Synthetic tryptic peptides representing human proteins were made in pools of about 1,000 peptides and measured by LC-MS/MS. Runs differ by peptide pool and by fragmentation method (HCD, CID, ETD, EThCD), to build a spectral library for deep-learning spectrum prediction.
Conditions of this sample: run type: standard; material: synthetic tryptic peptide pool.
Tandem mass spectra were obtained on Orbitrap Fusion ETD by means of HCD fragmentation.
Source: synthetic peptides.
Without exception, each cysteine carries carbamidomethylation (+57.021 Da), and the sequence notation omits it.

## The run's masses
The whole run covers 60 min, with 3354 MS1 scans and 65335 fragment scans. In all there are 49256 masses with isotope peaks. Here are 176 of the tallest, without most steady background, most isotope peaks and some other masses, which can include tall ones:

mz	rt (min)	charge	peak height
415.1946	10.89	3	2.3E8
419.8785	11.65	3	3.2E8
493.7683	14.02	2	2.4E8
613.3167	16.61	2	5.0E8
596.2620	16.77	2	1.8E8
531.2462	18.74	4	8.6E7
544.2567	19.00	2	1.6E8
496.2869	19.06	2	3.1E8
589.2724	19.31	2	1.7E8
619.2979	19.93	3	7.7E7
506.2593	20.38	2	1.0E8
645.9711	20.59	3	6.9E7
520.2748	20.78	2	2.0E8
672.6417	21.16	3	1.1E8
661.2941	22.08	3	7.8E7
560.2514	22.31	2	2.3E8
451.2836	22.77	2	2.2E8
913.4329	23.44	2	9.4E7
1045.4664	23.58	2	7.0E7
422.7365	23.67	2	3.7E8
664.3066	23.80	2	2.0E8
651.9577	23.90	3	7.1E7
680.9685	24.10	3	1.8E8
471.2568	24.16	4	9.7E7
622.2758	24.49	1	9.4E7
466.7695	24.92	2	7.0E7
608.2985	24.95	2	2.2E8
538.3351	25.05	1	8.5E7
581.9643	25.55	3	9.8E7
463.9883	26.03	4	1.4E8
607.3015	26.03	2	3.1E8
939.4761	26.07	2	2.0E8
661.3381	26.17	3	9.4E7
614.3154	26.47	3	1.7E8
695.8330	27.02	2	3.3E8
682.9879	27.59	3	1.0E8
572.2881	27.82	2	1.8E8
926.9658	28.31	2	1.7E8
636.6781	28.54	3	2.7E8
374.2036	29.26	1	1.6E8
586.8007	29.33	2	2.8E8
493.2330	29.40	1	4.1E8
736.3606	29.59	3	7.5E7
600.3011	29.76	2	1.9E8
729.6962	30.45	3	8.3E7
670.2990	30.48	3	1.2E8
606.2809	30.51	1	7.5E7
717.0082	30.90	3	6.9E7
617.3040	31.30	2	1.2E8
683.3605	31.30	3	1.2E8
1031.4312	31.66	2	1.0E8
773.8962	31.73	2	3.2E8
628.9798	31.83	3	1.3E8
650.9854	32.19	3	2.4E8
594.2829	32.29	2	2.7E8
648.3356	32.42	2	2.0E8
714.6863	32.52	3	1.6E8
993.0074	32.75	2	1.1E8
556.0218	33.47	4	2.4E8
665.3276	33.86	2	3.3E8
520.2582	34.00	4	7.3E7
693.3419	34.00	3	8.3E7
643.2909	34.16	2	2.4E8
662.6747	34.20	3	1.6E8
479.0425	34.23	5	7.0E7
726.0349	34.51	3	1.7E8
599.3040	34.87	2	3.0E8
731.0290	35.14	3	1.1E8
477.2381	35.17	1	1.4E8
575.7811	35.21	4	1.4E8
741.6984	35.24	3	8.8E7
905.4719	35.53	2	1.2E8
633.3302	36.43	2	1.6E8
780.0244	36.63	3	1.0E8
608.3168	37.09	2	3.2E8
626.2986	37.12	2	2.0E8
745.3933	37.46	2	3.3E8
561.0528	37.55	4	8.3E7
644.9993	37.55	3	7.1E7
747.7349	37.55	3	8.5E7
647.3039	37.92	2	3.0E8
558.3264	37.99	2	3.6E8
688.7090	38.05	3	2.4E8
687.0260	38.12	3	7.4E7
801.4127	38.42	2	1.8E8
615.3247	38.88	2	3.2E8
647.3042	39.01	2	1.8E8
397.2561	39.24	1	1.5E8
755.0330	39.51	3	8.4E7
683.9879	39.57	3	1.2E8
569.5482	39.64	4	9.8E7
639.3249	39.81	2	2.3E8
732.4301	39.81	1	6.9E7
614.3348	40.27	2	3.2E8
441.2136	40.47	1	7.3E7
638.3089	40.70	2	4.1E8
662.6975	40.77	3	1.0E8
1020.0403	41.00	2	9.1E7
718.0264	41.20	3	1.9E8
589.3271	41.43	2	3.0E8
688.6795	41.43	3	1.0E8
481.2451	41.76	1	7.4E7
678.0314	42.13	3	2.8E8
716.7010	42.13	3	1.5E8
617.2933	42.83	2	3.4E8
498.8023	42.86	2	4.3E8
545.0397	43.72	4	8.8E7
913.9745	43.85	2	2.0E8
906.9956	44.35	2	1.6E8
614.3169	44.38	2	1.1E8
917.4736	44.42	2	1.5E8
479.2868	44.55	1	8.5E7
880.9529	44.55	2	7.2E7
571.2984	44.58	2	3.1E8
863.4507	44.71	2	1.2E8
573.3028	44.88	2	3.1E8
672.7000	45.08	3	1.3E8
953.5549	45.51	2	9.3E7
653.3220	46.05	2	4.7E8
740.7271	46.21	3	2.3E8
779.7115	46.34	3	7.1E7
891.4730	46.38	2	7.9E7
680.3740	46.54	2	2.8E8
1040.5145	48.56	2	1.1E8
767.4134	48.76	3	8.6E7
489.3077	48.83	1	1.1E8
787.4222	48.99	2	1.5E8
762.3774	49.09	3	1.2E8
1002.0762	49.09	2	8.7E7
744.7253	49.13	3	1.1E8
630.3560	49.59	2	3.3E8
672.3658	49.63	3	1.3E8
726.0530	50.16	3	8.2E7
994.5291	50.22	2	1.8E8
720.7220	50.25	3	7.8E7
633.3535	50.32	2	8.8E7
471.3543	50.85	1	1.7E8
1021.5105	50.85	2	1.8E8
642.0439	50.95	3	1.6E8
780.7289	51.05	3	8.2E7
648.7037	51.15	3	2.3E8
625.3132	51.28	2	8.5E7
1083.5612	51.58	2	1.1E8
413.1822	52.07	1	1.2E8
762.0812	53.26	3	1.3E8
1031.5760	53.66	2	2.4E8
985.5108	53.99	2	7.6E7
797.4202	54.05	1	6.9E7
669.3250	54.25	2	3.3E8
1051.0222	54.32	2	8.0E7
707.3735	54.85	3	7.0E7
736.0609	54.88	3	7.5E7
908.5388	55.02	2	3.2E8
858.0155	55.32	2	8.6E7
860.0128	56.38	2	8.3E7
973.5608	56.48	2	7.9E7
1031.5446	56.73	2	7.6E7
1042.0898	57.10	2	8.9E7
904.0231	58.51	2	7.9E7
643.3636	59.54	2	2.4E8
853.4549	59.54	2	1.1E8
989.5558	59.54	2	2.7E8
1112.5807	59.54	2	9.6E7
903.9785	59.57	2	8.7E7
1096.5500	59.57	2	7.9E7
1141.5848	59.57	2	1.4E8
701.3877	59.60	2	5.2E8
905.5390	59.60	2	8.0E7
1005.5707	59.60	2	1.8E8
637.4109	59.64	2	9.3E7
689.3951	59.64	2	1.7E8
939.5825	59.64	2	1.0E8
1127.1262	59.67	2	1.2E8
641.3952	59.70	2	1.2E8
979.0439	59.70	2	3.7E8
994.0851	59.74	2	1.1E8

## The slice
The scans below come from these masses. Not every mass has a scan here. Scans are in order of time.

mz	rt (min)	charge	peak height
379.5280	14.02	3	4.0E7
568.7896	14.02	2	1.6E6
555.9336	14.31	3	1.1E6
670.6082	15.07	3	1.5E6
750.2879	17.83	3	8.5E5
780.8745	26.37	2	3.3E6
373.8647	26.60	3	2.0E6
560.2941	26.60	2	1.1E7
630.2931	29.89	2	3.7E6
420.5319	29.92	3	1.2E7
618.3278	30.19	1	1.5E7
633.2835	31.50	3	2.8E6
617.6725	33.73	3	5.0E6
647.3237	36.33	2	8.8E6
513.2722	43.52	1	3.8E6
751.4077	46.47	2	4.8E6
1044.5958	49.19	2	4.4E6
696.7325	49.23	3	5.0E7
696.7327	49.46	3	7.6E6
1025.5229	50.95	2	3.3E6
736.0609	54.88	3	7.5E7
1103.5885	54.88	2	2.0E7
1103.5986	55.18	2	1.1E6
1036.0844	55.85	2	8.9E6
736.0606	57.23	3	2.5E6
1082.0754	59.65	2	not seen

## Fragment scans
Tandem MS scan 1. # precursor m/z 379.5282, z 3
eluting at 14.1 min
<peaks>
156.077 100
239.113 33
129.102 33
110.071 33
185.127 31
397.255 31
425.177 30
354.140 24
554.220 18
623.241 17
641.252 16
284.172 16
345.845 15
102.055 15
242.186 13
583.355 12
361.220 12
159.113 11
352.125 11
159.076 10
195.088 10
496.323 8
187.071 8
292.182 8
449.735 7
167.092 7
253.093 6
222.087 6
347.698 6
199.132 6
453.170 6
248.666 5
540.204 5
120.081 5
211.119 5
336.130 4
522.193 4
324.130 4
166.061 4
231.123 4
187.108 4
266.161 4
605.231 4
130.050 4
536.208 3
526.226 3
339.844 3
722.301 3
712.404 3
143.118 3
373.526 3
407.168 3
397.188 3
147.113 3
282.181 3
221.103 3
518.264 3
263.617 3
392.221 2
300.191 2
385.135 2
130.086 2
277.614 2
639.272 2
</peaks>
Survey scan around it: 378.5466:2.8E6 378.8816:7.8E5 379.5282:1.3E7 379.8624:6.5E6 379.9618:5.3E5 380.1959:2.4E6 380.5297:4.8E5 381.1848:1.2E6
Leading candidate: THDAESVLKH
Reliability: 99%
Lower-ranked matches: -
Fragment assignments:
102.055	imm(E)
110.071	imm(H)
156.077	y1
159.076	DA-CO internal
159.113	SV-CO internal
187.071	DA internal
187.108	SV internal
199.132	y3^2+
211.119	a2
221.103	b2-H2O
239.113	b2
242.186	LK internal
248.666	y4^2+
253.093	HD internal
266.161	y2-H2O
277.614	b5^2+
282.181	SVL-H2O internal
284.172	y2
292.182	y5^2+
300.191	SVL internal
324.130	HDA internal
336.130	b3-H2O
345.845	y9^3+
347.698	y6-H2O^2+
354.140	b3
373.526	precursor-H2O^3+
392.221	y7^2+
397.188	a4
397.255	y3
407.168	b4-H2O
425.177	b4
449.735	y8^2+
453.170	HDAE internal
496.323	y4
518.264	y9^2+
526.226	a5
536.208	b5-H2O
554.220	b5
583.355	y5
623.241	b6-H2O
641.252	b6
712.404	y6

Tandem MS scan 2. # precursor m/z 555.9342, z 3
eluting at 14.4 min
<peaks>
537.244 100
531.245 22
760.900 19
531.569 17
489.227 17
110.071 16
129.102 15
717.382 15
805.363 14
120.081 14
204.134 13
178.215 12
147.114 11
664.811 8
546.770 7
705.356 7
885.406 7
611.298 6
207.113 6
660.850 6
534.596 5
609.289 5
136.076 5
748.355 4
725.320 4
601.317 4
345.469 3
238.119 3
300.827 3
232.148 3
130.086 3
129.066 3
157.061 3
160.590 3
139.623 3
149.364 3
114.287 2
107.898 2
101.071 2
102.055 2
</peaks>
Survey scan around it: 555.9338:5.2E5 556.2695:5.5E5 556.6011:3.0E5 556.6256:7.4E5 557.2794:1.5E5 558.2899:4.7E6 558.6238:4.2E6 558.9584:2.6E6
Leading candidate: no confident match

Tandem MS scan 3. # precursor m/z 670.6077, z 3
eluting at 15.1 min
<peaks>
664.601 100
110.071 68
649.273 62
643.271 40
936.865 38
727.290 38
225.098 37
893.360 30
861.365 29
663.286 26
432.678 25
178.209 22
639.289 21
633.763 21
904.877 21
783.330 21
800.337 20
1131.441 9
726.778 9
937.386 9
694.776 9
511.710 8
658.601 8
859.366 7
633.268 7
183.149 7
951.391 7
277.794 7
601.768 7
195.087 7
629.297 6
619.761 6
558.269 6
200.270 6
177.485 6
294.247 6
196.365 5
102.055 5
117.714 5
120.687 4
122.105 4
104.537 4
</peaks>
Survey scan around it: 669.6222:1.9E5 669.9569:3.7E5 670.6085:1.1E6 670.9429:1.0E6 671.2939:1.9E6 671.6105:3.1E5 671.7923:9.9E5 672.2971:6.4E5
Leading candidate: HSGYLADDEASHSM(+15.99)CSAR
Reliability: 99%
Lower-ranked matches: -
Fragment assignments:
102.055	imm(E)
110.071	imm(H)
225.098	b2
432.678	y7^2+
511.710	y9^2+
558.269	b5
629.297	b6
633.268	b12-H2O^2+
633.763	y11^2+
649.273	precursor-CH4SO^3+
663.286	y6-CH4SO
664.601	precursor-H2O^3+
694.776	y13-CH4SO^2+
726.778	y13^2+
727.290	y6
783.330	y14^2+
859.366	b8
861.365	y16-CH4SO^2+
893.360	y16^2+
904.877	y17-CH4SO^2+
936.865	y17^2+
951.391	y8

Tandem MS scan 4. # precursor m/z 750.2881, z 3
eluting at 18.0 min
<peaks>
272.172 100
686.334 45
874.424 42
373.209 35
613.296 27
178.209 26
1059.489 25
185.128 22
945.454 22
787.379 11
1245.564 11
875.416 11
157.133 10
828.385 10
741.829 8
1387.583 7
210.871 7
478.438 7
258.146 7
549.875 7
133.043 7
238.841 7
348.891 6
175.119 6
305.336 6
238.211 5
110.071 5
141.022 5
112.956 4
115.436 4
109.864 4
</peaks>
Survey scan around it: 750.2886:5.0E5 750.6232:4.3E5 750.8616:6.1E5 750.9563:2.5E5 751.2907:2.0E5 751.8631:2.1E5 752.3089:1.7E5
Leading candidate: GECCHTECLGGCSQPEDPR
Reliability: 60%
Lower-ranked matches: -
Fragment assignments:
110.071	imm(H)
133.043	imm(C(cam))
175.119	y1
272.172	y2
613.296	y5
828.385	y7

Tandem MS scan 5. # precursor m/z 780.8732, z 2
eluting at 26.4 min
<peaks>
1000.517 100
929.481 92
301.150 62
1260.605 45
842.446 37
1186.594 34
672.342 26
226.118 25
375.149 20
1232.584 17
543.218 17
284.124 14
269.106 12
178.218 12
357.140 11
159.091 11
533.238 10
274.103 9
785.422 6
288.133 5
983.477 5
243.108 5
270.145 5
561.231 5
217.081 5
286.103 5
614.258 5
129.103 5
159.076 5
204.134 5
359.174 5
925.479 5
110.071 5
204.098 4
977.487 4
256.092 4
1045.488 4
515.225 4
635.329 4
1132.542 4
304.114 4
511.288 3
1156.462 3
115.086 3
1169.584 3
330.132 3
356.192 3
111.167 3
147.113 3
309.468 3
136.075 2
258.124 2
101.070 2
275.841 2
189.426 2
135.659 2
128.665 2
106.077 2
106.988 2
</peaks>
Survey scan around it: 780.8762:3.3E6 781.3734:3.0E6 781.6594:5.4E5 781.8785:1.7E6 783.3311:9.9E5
Leading candidate: ASDTWASGIRSQPQG
Reliability: 99%
Lower-ranked matches: -
Fragment assignments:
101.070	imm(Q)
159.076	b2
159.091	imm(W)
204.098	y2
217.081	DT internal
226.118	QP internal
256.092	b3-H2O
258.124	WA internal
274.103	b3
284.124	y3-NH3
286.103	SDT-H2O internal
288.133	TW internal
301.150	y3
304.114	SDT internal
357.140	b4-H2O
359.174	TWA internal
375.149	b4
533.238	a5
543.218	b5-H2O
561.231	b5
614.258	b6-H2O
672.342	y6
785.422	y7
842.446	y8
929.481	y9
1000.517	y10
1132.542	b11
1186.594	y11
1232.584	a12
1260.605	b12

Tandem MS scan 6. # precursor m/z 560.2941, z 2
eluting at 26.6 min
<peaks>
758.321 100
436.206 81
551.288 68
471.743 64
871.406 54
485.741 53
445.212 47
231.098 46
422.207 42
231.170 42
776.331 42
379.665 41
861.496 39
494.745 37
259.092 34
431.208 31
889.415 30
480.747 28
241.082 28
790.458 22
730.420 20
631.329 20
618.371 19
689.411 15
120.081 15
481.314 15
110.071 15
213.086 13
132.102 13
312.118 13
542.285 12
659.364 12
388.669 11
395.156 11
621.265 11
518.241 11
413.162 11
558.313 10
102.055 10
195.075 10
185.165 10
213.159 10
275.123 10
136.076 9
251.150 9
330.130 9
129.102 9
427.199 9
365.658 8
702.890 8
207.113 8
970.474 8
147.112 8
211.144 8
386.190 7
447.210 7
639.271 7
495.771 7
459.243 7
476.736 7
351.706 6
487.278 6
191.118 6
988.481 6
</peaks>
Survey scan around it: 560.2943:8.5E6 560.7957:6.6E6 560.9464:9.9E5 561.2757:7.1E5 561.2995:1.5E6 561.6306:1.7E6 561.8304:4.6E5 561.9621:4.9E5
Leading candidate: EEATAHHLVL
Reliability: 99%
Lower-ranked matches: -
Fragment assignments:
102.055	a1
110.071	imm(H)
132.102	y1
213.159	y2-H2O
231.098	a2
231.170	y2
241.082	b2-H2O
251.150	HL internal
259.092	b2
275.123	HH internal
312.118	b3-H2O
330.130	b3
379.665	b7-H2O^2+
388.669	b7^2+
413.162	b4-H2O
436.206	b8-H2O^2+
445.212	b8^2+
447.210	TAHH internal
459.243	AHHL internal
481.314	y4
485.741	b9-H2O^2+
487.278	HHLV internal
494.745	b9^2+
495.771	y9^2+
551.288	precursor-H2O^2+
618.371	y5
621.265	b6-H2O
639.271	b6
689.411	y6
758.321	b7-H2O
776.331	b7
790.458	y7
861.496	y8
871.406	b8-H2O
889.415	b8
970.474	b9-H2O
988.481	b9

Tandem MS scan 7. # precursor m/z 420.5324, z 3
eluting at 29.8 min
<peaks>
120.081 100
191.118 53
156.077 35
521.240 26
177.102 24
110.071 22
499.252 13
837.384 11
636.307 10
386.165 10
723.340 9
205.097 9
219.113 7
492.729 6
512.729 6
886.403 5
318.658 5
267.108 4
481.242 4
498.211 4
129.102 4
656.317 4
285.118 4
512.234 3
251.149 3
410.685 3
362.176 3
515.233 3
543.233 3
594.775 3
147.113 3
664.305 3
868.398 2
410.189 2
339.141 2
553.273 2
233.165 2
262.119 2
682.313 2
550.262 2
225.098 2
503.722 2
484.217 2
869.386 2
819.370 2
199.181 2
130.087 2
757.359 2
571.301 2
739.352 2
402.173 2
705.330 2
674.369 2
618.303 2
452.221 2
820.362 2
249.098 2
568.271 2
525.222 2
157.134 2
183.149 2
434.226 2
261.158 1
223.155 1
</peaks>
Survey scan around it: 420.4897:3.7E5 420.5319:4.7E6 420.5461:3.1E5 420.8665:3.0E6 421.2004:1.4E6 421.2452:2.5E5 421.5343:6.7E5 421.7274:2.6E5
Leading candidate: AFGFNSHLTEH
Reliability: 99%
Lower-ranked matches: -
Fragment assignments:
110.071	imm(H)
120.081	imm(F)
156.077	y1
177.102	FG-CO internal
191.118	a2
205.097	FG internal
219.113	b2
223.155	HL-CO internal
225.098	SH internal
251.149	HL internal
262.119	FN internal
267.108	y2-H2O
285.118	y2
318.658	y5^2+
339.141	NSH internal
362.176	y6^2+
386.165	y3
410.189	y7-H2O^2+
410.685	y7-NH3^2+
452.221	NSHL internal
481.242	y4-H2O
484.217	y8-NH3^2+
492.729	y8^2+
499.252	y4
512.234	y9-H2O^2+
512.729	y9-NH3^2+
521.240	y9^2+
594.775	y10^2+
618.303	y5-H2O
636.307	y5
705.330	y6-H2O
723.340	y6
819.370	y7-H2O
820.362	y7-NH3
837.384	y7

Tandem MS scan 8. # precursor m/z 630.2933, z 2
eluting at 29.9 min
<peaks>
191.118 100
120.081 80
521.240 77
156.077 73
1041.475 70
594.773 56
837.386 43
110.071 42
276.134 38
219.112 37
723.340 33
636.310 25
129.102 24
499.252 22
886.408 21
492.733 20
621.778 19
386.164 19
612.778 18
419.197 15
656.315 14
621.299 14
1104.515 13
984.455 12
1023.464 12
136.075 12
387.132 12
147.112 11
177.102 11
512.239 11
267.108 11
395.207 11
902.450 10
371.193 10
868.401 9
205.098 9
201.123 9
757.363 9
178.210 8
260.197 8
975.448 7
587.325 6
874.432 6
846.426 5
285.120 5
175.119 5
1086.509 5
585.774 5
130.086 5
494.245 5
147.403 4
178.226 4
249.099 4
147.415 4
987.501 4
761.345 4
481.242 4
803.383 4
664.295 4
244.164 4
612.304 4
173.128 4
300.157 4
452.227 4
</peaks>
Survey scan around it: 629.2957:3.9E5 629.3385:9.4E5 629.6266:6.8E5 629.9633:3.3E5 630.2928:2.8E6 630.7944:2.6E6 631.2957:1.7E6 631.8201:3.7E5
The same neutral mass as scan 7, at another charge and at about the same time. Recurring here: scan 7's y3, y4, y5, y6, y7, y8^2+, y9^2+ and y10^2+.
Leading candidate: AFGFNSHLTEH
Reliability: 99%
Lower-ranked matches: -
Fragment assignments:
110.071	imm(H)
120.081	imm(F)
156.077	y1
177.102	FG-CO internal
191.118	a2
205.098	FG internal
219.112	b2
267.108	y2-H2O
276.134	b3
285.120	y2
386.164	y3
419.197	y7^2+
452.227	NSHL internal
481.242	y4-H2O
492.733	y8^2+
499.252	y4
512.239	y9-H2O^2+
521.240	y9^2+
585.774	y10-H2O^2+
594.773	y10^2+
621.299	precursor-H2O^2+
621.778	precursor-NH3^2+
636.310	y5
723.340	y6
761.345	b7
837.386	y7
846.426	a8
874.432	b8
984.455	y8
1023.464	y9-H2O
1041.475	y9
1086.509	b10-H2O
1104.515	b10

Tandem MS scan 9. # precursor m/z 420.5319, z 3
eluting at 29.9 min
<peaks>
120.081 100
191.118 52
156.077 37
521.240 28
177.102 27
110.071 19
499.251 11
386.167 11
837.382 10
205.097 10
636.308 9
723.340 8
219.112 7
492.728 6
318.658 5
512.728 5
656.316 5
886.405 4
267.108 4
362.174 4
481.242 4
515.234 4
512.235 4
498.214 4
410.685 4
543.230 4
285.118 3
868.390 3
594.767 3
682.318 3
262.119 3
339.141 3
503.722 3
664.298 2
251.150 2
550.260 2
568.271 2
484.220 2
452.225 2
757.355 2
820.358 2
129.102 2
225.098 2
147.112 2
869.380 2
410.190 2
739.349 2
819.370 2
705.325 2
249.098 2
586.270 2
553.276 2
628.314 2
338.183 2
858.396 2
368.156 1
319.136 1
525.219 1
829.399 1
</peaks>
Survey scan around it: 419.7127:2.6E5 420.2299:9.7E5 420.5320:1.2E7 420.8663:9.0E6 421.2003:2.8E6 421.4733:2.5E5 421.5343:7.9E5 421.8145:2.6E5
The same precursor as scan 7 and at about the same time. Shared peaks include that scan's y4, y5, y5^2+, y6, y6^2+, y7, y8^2+ and y9^2+.
Leading candidate: AFGFNSHLTEH
Reliability: 99%
Lower-ranked matches: -
Fragment assignments:
110.071	imm(H)
120.081	imm(F)
156.077	y1
177.102	FG-CO internal
191.118	a2
205.097	FG internal
219.112	b2
225.098	SH internal
251.150	HL internal
262.119	FN internal
267.108	y2-H2O
285.118	y2
318.658	y5^2+
319.136	GFN internal
338.183	SHL internal
339.141	NSH internal
362.174	y6^2+
368.156	y3-H2O
386.167	y3
410.190	y7-H2O^2+
410.685	y7-NH3^2+
452.225	NSHL internal
481.242	y4-H2O
484.220	y8-NH3^2+
492.728	y8^2+
499.251	y4
512.235	y9-H2O^2+
512.728	y9-NH3^2+
521.240	y9^2+
636.308	y5
705.325	y6-H2O
723.340	y6
819.370	y7-H2O
820.358	y7-NH3
837.382	y7

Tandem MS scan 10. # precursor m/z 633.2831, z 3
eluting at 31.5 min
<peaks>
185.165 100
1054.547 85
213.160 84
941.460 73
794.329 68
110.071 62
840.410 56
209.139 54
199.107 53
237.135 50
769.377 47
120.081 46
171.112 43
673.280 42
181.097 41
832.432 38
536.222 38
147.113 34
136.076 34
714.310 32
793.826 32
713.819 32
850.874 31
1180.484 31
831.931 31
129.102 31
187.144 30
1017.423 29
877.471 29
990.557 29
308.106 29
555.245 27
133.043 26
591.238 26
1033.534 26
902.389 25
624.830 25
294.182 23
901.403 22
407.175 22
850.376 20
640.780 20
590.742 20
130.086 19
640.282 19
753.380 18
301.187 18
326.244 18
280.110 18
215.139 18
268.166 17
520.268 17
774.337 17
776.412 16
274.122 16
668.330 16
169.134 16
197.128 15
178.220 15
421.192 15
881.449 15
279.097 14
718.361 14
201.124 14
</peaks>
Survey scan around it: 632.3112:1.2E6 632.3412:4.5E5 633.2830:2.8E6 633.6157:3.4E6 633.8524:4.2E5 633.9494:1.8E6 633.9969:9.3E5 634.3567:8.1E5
Leading candidate: PTICFVYDQTHSNCR
Reliability: 99%
Lower-ranked matches: -
Fragment assignments:
110.071	imm(H)
120.081	imm(F)
133.043	imm(C(cam))
136.076	imm(Y)
171.112	a2
181.097	b2-H2O
199.107	b2
294.182	b3-H2O
407.175	CFV internal
421.192	ICF internal
520.268	ICFV internal
536.222	y4
590.742	y9^2+
591.238	y9^2+ 13C
640.282	y10^2+
640.780	y10^2+ 13C
673.280	y5
713.819	y11^2+
714.310	y11^2+ 13C
718.361	b6
774.337	y6
793.826	y12^2+
850.376	y13^2+
850.874	y13^2+ 13C
881.449	b7
902.389	y7
1017.423	y8
1180.484	y9

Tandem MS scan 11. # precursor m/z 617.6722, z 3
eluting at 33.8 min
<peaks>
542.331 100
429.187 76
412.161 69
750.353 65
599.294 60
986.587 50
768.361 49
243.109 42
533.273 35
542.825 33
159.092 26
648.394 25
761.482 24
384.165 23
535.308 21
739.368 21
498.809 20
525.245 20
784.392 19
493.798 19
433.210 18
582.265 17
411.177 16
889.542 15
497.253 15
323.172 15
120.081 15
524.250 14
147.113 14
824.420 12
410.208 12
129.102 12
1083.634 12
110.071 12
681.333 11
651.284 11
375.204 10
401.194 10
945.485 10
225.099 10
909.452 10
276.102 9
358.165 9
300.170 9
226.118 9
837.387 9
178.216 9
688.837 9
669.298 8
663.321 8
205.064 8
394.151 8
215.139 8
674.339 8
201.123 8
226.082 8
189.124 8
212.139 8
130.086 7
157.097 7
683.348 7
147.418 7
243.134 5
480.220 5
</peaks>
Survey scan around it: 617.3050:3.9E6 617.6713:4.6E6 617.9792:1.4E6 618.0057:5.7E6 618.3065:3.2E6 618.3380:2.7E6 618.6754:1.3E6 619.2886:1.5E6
Leading candidate: VNHGSSVSPPQIISSTIK
Reliability: 99%
Lower-ranked matches: -
Fragment assignments:
110.071	imm(H)
129.102	y1-H2O
130.086	y1-NH3
147.113	y1
323.172	PPQ internal
410.208	SPPQ internal
433.210	b9^2+
493.798	y9^2+
535.308	y5
542.331	y10^2+
542.825	y10^2+ 13C
582.265	b6
648.394	y6
663.321	b7-H2O
681.333	b7
750.353	b8-H2O
761.482	y7
768.361	b8
889.542	y8
986.587	y9
1083.634	y10

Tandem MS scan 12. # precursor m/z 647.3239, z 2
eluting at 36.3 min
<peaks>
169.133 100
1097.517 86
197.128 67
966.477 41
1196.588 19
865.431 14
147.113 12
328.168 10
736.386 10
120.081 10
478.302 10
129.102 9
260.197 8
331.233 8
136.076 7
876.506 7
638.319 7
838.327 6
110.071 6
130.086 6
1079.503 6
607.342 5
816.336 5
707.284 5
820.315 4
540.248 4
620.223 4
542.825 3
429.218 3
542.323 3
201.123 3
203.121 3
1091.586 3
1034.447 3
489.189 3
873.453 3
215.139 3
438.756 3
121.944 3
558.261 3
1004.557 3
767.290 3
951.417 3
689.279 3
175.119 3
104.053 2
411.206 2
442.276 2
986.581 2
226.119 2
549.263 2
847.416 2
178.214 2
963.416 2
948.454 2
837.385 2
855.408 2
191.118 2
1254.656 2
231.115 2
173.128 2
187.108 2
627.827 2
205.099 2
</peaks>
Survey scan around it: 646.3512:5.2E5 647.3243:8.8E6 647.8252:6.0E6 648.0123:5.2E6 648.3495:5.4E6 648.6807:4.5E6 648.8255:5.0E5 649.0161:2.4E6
Leading candidate: PVMTEEEFALK
Reliability: 99%
Lower-ranked matches: -
Fragment assignments:
104.053	imm(M)
120.081	imm(F)
129.102	y1-H2O
130.086	y1-NH3
147.113	y1
169.133	a2
197.128	b2
203.121	VM-CO internal
231.115	VM internal
260.197	y2
328.168	b3
331.233	y3
411.206	b4-H2O
429.218	b4
478.302	y4
489.189	TEEE internal
540.248	b5-H2O
549.263	y9^2+
558.261	b5
607.342	y5
638.319	precursor-H2O^2+
736.386	y6
816.336	b7
847.416	y7-H2O
865.431	y7
963.416	b8
966.477	y8
1034.447	b9
1079.503	y9-H2O
1097.517	y9
1196.588	y10

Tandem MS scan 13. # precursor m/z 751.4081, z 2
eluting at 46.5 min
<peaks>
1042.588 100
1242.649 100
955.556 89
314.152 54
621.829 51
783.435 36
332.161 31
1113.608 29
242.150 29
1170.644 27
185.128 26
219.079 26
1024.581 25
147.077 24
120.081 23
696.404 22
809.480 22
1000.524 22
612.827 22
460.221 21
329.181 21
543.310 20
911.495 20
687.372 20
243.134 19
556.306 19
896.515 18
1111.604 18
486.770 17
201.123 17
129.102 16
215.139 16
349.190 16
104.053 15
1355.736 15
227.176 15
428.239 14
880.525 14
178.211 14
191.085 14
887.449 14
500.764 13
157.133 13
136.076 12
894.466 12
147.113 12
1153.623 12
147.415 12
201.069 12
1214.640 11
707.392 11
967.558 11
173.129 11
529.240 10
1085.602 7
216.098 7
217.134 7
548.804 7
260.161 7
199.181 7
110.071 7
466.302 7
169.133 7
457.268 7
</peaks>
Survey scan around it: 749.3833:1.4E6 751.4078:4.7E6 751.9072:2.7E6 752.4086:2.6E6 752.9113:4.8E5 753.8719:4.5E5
Leading candidate: MSLQSPSRLLELAG
Reliability: 99%
Lower-ranked matches: -
Fragment assignments:
104.053	imm(M)
147.077	y2
157.133	LA-CO internal
173.129	SL-CO internal
185.128	LA internal
191.085	a2
199.181	LL-CO internal
201.069	b2-H2O
201.123	SL internal
215.139	LE-CO internal
216.098	QS internal
219.079	b2
227.176	LL internal
242.150	y3-H2O
243.134	LE internal
260.161	y3
314.152	b3-H2O
329.181	SLQ internal
332.161	b3
460.221	b4
500.764	b9^2+
529.240	b5-H2O
612.827	b11-H2O^2+
621.829	b11^2+
696.404	PSRLLE internal
887.449	b8
955.556	y9
1000.524	b9
1024.581	y10-H2O
1042.588	y10
1085.602	a10
1113.608	b10
1153.623	y11-NH3
1170.644	y11
1214.640	a11
1242.649	b11
1355.736	b12

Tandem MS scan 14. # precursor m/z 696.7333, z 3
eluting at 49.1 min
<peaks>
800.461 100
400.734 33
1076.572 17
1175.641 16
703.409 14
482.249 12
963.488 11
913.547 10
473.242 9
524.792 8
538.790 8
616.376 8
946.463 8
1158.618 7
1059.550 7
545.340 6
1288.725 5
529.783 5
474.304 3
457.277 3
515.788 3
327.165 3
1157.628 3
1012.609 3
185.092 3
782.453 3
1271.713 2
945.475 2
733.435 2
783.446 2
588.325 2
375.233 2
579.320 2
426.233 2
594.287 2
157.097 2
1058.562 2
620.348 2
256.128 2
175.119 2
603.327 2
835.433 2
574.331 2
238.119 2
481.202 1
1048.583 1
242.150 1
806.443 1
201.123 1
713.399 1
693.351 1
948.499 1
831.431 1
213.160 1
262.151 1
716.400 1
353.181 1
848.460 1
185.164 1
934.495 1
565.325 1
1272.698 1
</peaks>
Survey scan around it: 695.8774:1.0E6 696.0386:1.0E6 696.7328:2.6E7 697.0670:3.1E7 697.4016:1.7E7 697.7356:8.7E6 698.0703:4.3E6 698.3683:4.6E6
Leading candidate: QLQIHLDDIVIPSAAVISR
Reliability: 99%
Lower-ranked matches: -
Fragment assignments:
157.097	PS-CO internal
175.119	y1
185.092	PS internal
185.164	IV-CO internal
201.123	IS internal
213.160	IV internal
238.119	PSA-H2O internal
242.150	b2
256.128	PSA internal
262.151	y2
327.165	PSAA internal
353.181	b3-NH3
375.233	y3
400.734	y8^2+
426.233	PSAAV internal
457.277	y9^2+
473.242	b8-H2O^2+
474.304	y4
481.202	HLDD internal
482.249	b8^2+
529.783	b9-H2O^2+
538.790	b9^2+
545.340	y5
579.320	b10-H2O^2+
588.325	b10^2+
603.327	b5-NH3
616.376	y6
620.348	b5
703.409	y7
733.435	b6
782.453	y8-H2O
783.446	y8-H2O 13C
800.461	y8
831.431	b7-NH3
848.460	b7
913.547	y9
945.475	b8-H2O
946.463	b8-NH3
963.488	b8
1012.609	y10
1048.583	a9
1058.562	b9-H2O
1059.550	b9-NH3
1076.572	b9
1157.628	b10-H2O
1158.618	b10-NH3
1175.641	b10
1288.725	b11

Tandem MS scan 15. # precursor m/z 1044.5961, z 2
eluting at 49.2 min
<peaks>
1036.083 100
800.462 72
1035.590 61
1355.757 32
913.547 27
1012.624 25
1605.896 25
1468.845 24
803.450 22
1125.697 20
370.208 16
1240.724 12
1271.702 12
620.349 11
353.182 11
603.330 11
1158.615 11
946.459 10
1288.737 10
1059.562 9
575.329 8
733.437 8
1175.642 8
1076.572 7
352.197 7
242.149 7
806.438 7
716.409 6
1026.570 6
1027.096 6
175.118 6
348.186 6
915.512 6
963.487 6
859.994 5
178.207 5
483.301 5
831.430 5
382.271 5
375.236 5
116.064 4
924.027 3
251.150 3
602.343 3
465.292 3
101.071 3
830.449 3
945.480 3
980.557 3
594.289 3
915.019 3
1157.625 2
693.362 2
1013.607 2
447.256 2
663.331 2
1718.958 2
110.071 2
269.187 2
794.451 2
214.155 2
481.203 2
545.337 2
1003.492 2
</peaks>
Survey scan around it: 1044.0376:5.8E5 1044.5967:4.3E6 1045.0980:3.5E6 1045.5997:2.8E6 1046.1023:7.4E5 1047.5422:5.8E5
Same neutral mass as scan 14, in a different charge state and at about the same time. Shared peaks include that scan's b10, b11, y1, y3, y5, y8, y9 and y10.
Leading candidate: QLQIHLDDIVIPSAAVISR
Reliability: 99%
Lower-ranked matches: -
Fragment assignments:
101.071	a1
110.071	imm(H)
175.118	y1
214.155	a2
242.149	b2
251.150	IH internal
352.197	b3-H2O
353.182	b3-NH3
370.208	b3
375.236	y3
481.203	HLDD internal
483.301	b4
545.337	y5
602.343	b5-H2O
603.330	b5-NH3
620.349	b5
716.409	b6-NH3
733.437	b6
794.451	y15-H2O^2+
800.462	y8
803.450	y15^2+
830.449	b7-H2O
831.430	b7-NH3
859.994	y16^2+
913.547	y9
915.019	y17-H2O^2+
915.512	y17-NH3^2+
924.027	y17^2+
945.480	b8-H2O
946.459	b8-NH3
963.487	b8
980.557	y18^2+
1012.624	y10
1035.590	precursor-H2O^2+
1036.083	precursor-NH3^2+
1059.562	b9-NH3
1076.572	b9
1125.697	y11
1157.625	b10-H2O
1158.615	b10-NH3
1175.642	b10
1240.724	y12
1271.702	b11-NH3
1288.737	b11
1355.757	y13
1468.845	y14
1605.896	y15
1718.958	y16

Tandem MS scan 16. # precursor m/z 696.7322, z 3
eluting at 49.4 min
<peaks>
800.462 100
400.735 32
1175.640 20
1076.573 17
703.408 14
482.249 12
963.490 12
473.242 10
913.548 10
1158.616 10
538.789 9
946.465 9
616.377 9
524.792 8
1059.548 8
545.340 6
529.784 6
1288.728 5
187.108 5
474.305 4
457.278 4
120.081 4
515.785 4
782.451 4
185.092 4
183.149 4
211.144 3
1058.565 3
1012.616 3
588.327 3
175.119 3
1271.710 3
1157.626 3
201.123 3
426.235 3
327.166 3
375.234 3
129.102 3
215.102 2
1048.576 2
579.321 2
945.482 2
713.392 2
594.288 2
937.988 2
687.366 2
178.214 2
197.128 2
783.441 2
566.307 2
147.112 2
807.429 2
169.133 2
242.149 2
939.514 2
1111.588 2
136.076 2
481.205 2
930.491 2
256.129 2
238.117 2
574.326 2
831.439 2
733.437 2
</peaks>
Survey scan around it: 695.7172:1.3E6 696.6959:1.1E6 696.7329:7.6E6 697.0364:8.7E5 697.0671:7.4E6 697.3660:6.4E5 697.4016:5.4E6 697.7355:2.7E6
The same neutral mass as scan 15, at another charge and at about the same time. The peaks in common include scan 15's b10, b11, y1, y3, y5, y8, y9 and y10.
Leading candidate: QLQIHLDDIVIPSAAVISR
Reliability: 99%
Lower-ranked matches: -
Fragment assignments:
175.119	y1
183.149	IP-CO internal
185.092	PS internal
201.123	IS internal
211.144	IP internal
238.117	PSA-H2O internal
242.149	b2
256.129	PSA internal
327.166	PSAA internal
375.234	y3
400.735	y8^2+
426.235	PSAAV internal
457.278	y9^2+
473.242	b8-H2O^2+
474.305	y4
481.205	HLDD internal
482.249	b8^2+
529.784	b9-H2O^2+
538.789	b9^2+
545.340	y5
579.321	b10-H2O^2+
588.327	b10^2+
616.377	y6
703.408	y7
733.437	b6
782.451	y8-H2O
783.441	y8-NH3
800.462	y8
831.439	b7-NH3
913.548	y9
945.482	b8-H2O
946.465	b8-NH3
963.490	b8
1012.616	y10
1048.576	a9
1058.565	b9-H2O
1059.548	b9-NH3
1076.573	b9
1157.626	b10-H2O
1158.616	b10-NH3
1175.640	b10
1271.710	b11-NH3
1288.728	b11

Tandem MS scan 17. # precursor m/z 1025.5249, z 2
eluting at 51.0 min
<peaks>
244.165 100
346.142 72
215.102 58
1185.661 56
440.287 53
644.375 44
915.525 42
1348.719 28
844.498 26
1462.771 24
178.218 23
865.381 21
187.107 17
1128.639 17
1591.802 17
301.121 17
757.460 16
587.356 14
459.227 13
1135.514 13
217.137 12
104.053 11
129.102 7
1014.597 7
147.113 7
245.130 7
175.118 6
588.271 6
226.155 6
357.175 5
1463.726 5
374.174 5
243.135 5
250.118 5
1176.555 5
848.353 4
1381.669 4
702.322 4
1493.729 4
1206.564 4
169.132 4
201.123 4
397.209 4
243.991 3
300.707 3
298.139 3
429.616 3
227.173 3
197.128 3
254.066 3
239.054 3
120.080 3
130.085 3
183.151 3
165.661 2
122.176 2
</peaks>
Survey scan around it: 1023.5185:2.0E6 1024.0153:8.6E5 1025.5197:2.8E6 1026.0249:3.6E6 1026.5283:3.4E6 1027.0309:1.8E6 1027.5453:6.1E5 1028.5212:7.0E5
Leading candidate: DVMLENYGNVASLGFPVPK
Reliability: 99%
Lower-ranked matches: -
Fragment assignments:
104.053	imm(M)
120.080	imm(F)
129.102	y1-H2O
130.085	y1-NH3
147.113	y1
169.132	PV-CO internal
187.107	a2
197.128	PV internal
201.123	SL internal
215.102	b2
217.137	ML-CO internal
226.155	y2-H2O
243.135	LE internal
244.165	y2
245.130	ML internal
346.142	b3
357.175	LEN internal
374.174	MLE internal
440.287	y4
459.227	b4
587.356	y5
588.271	b5
644.375	y6
702.322	b6
757.460	y7
844.498	y8
848.353	b7-NH3
865.381	b7
915.525	y9
1014.597	y10
1128.639	y11
1135.514	b10
1185.661	y12
1348.719	y13
1462.771	y14
1591.802	y15

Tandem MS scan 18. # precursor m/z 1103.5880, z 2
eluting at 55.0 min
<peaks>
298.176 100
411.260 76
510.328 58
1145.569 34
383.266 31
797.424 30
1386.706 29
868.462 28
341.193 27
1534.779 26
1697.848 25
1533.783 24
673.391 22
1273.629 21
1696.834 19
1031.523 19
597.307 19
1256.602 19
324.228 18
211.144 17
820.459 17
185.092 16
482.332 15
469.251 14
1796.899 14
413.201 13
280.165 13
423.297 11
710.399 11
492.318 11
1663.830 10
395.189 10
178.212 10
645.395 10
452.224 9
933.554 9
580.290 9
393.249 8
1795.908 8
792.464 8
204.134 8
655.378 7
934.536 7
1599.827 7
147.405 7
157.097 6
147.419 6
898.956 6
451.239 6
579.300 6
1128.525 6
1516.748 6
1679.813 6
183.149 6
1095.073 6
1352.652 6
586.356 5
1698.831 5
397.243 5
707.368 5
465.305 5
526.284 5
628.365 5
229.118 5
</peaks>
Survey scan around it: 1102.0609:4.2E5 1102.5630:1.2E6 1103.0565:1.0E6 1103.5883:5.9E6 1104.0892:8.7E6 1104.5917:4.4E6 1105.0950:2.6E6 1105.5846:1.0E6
Leading candidate: SPLIVYFLQNYASLQQHGK
Reliability: 99%
Lower-ranked matches: -
Fragment assignments:
157.097	a2
183.149	PL-CO internal
185.092	b2
204.134	y2
211.144	PL internal
280.165	b3-H2O
298.176	b3
324.228	PLI internal
341.193	y3
383.266	a4
393.249	b4-H2O
411.260	b4
423.297	PLIV internal
451.239	y4-H2O
452.224	y4-NH3
469.251	y4
482.332	a5
492.318	b5-H2O
510.328	b5
586.356	PLIVY internal
597.307	y5
645.395	a6
655.378	b6-H2O
673.391	b6
710.399	y6
792.464	a7
797.424	y7
820.459	b7
868.462	y8
1031.523	y9
1095.073	precursor-NH3^2+
1145.569	y10
1256.602	y11-NH3
1273.629	y11
1386.706	y12
1516.748	y13-NH3
1533.783	y13
1534.779	y13 13C
1679.813	y14-NH3
1696.834	y14
1697.848	y14 13C
1698.831	y14 13C2
1795.908	y15
1796.899	y15 13C

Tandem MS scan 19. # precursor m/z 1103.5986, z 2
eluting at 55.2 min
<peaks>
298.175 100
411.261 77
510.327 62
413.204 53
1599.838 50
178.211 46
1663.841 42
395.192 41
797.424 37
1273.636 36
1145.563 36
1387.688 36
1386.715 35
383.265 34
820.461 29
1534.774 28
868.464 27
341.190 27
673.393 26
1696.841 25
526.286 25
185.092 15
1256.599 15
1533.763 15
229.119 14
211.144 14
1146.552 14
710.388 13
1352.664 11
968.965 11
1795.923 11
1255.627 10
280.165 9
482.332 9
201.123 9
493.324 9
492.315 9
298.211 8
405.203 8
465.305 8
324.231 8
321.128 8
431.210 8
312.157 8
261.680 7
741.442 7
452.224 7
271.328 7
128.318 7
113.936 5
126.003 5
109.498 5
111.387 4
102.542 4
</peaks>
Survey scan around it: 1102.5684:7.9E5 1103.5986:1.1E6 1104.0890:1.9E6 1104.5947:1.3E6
Same precursor as scan 18 and at about the same time. Shared peaks include scan 18's y7, y8, y10, y11, y12, y13, y14 and y15.
Leading candidate: SPLIVYFLQNYASLQQHGK
Reliability: 90%
Lower-ranked matches: -
Fragment assignments:
185.092	b2
201.123	SL internal
211.144	PL internal
280.165	b3-H2O
298.175	b3
324.231	PLI internal
341.190	y3
383.265	a4
411.261	b4
452.224	y4-NH3
482.332	a5
492.315	b5-H2O
510.327	b5
673.393	b6
710.388	y6
797.424	y7
820.461	b7
868.464	y8
1145.563	y10
1146.552	y10 13C
1255.627	y11-H2O
1256.599	y11-NH3
1273.636	y11
1386.715	y12
1533.763	y13
1696.841	y14
1795.923	y15

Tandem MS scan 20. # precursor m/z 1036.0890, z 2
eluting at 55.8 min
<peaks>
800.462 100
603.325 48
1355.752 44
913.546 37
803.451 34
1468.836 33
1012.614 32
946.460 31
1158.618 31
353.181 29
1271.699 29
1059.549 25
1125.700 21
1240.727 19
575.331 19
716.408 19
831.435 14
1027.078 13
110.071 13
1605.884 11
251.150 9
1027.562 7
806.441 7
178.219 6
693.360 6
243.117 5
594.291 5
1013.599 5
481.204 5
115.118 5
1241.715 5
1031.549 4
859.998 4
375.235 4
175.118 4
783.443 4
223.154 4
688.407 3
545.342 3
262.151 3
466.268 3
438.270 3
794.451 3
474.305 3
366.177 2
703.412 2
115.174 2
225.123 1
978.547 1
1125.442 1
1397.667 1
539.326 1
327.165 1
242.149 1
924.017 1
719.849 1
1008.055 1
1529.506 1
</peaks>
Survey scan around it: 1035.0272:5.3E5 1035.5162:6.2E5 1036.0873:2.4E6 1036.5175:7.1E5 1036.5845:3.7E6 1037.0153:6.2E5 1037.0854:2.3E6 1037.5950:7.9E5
Against scan 16, this peptide measures about 17.01 Da lighter. Recurring here: scan 16's y1, y3, y4, y5, y7, y8, y9 and y10. Shifted by that mass: that scan's b8 to 946.460, b9 to 1059.549, b10 to 1158.618, b11 to 1271.699.
Leading candidate: (-17.03)-QLQIHLDDIVIPSAAVISR
Reliability: 90%
Lower-ranked matches: -
Fragment assignments:
110.071	imm(H)
175.118	y1
223.154	IH-CO internal
225.123	b2
242.149	LQ internal
251.150	IH internal
262.151	y2
327.165	PSAA internal
353.181	b3
366.177	HLD internal
375.235	y3
438.270	a4
466.268	b4
474.305	y4
481.204	HLDD internal
539.326	PSAAVI internal
545.342	y5
575.331	a5
603.325	b5
688.407	a6
703.412	y7
716.408	b6
783.443	y8-NH3
794.451	y15-H2O^2+
800.462	y8
803.451	y15^2+
831.435	b7
859.998	y16^2+
913.546	y9
924.017	y17^2+
946.460	b8
1012.614	y10
1027.078	precursor-H2O^2+
1027.562	precursor-NH3^2+
1031.549	a9
1059.549	b9
1125.700	y11
1158.618	b10
1240.727	y12
1241.715	y12 13C
1271.699	b11
1355.752	y13
1468.836	y14
1605.884	y15

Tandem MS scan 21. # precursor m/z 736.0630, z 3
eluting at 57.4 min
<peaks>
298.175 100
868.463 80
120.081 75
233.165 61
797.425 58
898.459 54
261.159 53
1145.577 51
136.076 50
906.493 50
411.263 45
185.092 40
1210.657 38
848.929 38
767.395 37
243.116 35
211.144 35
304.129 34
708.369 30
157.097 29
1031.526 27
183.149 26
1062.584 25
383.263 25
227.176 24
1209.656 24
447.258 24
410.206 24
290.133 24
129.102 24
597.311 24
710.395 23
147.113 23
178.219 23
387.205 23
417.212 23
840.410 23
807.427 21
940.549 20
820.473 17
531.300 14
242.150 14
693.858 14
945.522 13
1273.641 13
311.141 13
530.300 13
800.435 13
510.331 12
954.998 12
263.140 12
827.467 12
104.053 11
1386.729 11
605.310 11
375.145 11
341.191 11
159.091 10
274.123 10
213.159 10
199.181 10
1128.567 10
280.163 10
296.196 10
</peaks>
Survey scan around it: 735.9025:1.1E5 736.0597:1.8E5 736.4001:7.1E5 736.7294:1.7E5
Same neutral mass as scan 18, at another charge, but 2 min later. Shared peaks include that scan's y5, y6, y7, y8, y9, y10, y11 and y12.
Leading candidate: SPLIVYFLQNYASLQQHGK
Reliability: 99%
Lower-ranked matches: -
Fragment assignments:
120.081	imm(F)
129.102	y1-H2O
136.076	imm(Y)
147.113	y1
157.097	a2
183.149	PL-CO internal
185.092	b2
199.181	LI-CO internal
211.144	PL internal
213.159	IV internal
227.176	LI internal
233.165	FL-CO internal
242.150	LQ internal
261.159	FL internal
263.140	VY internal
280.163	b3-H2O
298.175	b3
311.141	YF internal
341.191	y3
383.263	a4
410.206	VYF internal
411.263	b4
510.331	b5
597.311	y5
693.858	y12^2+
710.395	y6
767.395	y13^2+
797.425	y7
820.473	b7
840.410	y14-NH3^2+
848.929	y14^2+
868.463	y8
898.459	y15^2+
954.998	y16^2+
1031.526	y9
1145.577	y10
1273.641	y11
1386.729	y12

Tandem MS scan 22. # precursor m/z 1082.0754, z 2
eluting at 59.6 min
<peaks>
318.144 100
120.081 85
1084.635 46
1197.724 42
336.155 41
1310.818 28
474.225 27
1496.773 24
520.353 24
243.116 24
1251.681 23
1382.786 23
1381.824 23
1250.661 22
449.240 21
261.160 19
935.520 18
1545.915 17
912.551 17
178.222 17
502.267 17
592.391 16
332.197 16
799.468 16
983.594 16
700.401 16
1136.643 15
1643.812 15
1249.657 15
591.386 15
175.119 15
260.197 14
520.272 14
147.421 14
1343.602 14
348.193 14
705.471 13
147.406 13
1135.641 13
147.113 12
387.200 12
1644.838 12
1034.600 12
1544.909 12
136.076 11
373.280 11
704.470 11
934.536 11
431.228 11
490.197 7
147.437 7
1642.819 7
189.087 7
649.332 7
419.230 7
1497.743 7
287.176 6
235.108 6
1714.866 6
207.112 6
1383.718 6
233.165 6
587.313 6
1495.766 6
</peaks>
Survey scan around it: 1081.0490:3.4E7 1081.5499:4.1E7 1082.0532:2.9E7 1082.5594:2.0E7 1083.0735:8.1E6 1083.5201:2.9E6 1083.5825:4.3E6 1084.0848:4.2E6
Leading candidate: MTQEEYALLTAIVILSPDR
Reliability: 99%
Lower-ranked matches: -
Fragment assignments:
136.076	imm(Y)
175.119	y1
348.193	YAL internal
387.200	y3
474.225	y4
490.197	b4
587.313	y5
700.401	y6
799.468	y7
912.551	y8
983.594	y9
1084.635	y10
1197.724	y11
1310.818	y12
1381.824	y13
1544.909	y14
1545.915	y14 13C

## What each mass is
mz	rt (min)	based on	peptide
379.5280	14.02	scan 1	THDAESVLKH
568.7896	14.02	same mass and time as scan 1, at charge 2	THDAESVLKH
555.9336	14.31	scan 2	unknown
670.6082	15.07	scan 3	HSGYLADDEASHSM(+15.99)CSAR
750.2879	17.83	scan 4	GECCHTECLGGCSQPEDPR (uncertain)
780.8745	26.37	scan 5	ASDTWASGIRSQPQG
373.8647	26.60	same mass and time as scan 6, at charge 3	EEATAHHLVL
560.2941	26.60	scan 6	EEATAHHLVL
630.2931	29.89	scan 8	AFGFNSHLTEH
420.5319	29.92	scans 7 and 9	AFGFNSHLTEH
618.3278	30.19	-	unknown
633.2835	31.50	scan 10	PTICFVYDQTHSNCR
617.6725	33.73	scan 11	VNHGSSVSPPQIISSTIK
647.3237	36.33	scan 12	PVMTEEEFALK
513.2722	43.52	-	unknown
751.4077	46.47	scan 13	MSLQSPSRLLELAG
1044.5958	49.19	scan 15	QLQIHLDDIVIPSAAVISR
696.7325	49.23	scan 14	QLQIHLDDIVIPSAAVISR
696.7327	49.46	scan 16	QLQIHLDDIVIPSAAVISR
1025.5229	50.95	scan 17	DVMLENYGNVASLGFPVPK
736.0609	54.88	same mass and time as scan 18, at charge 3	SPLIVYFLQNYASLQQHGK
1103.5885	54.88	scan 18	SPLIVYFLQNYASLQQHGK
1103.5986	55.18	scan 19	SPLIVYFLQNYASLQQHGK
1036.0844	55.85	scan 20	(-17.03)-QLQIHLDDIVIPSAAVISR
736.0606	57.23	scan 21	SPLIVYFLQNYASLQQHGK
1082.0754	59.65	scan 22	MTQEEYALLTAIVILSPDR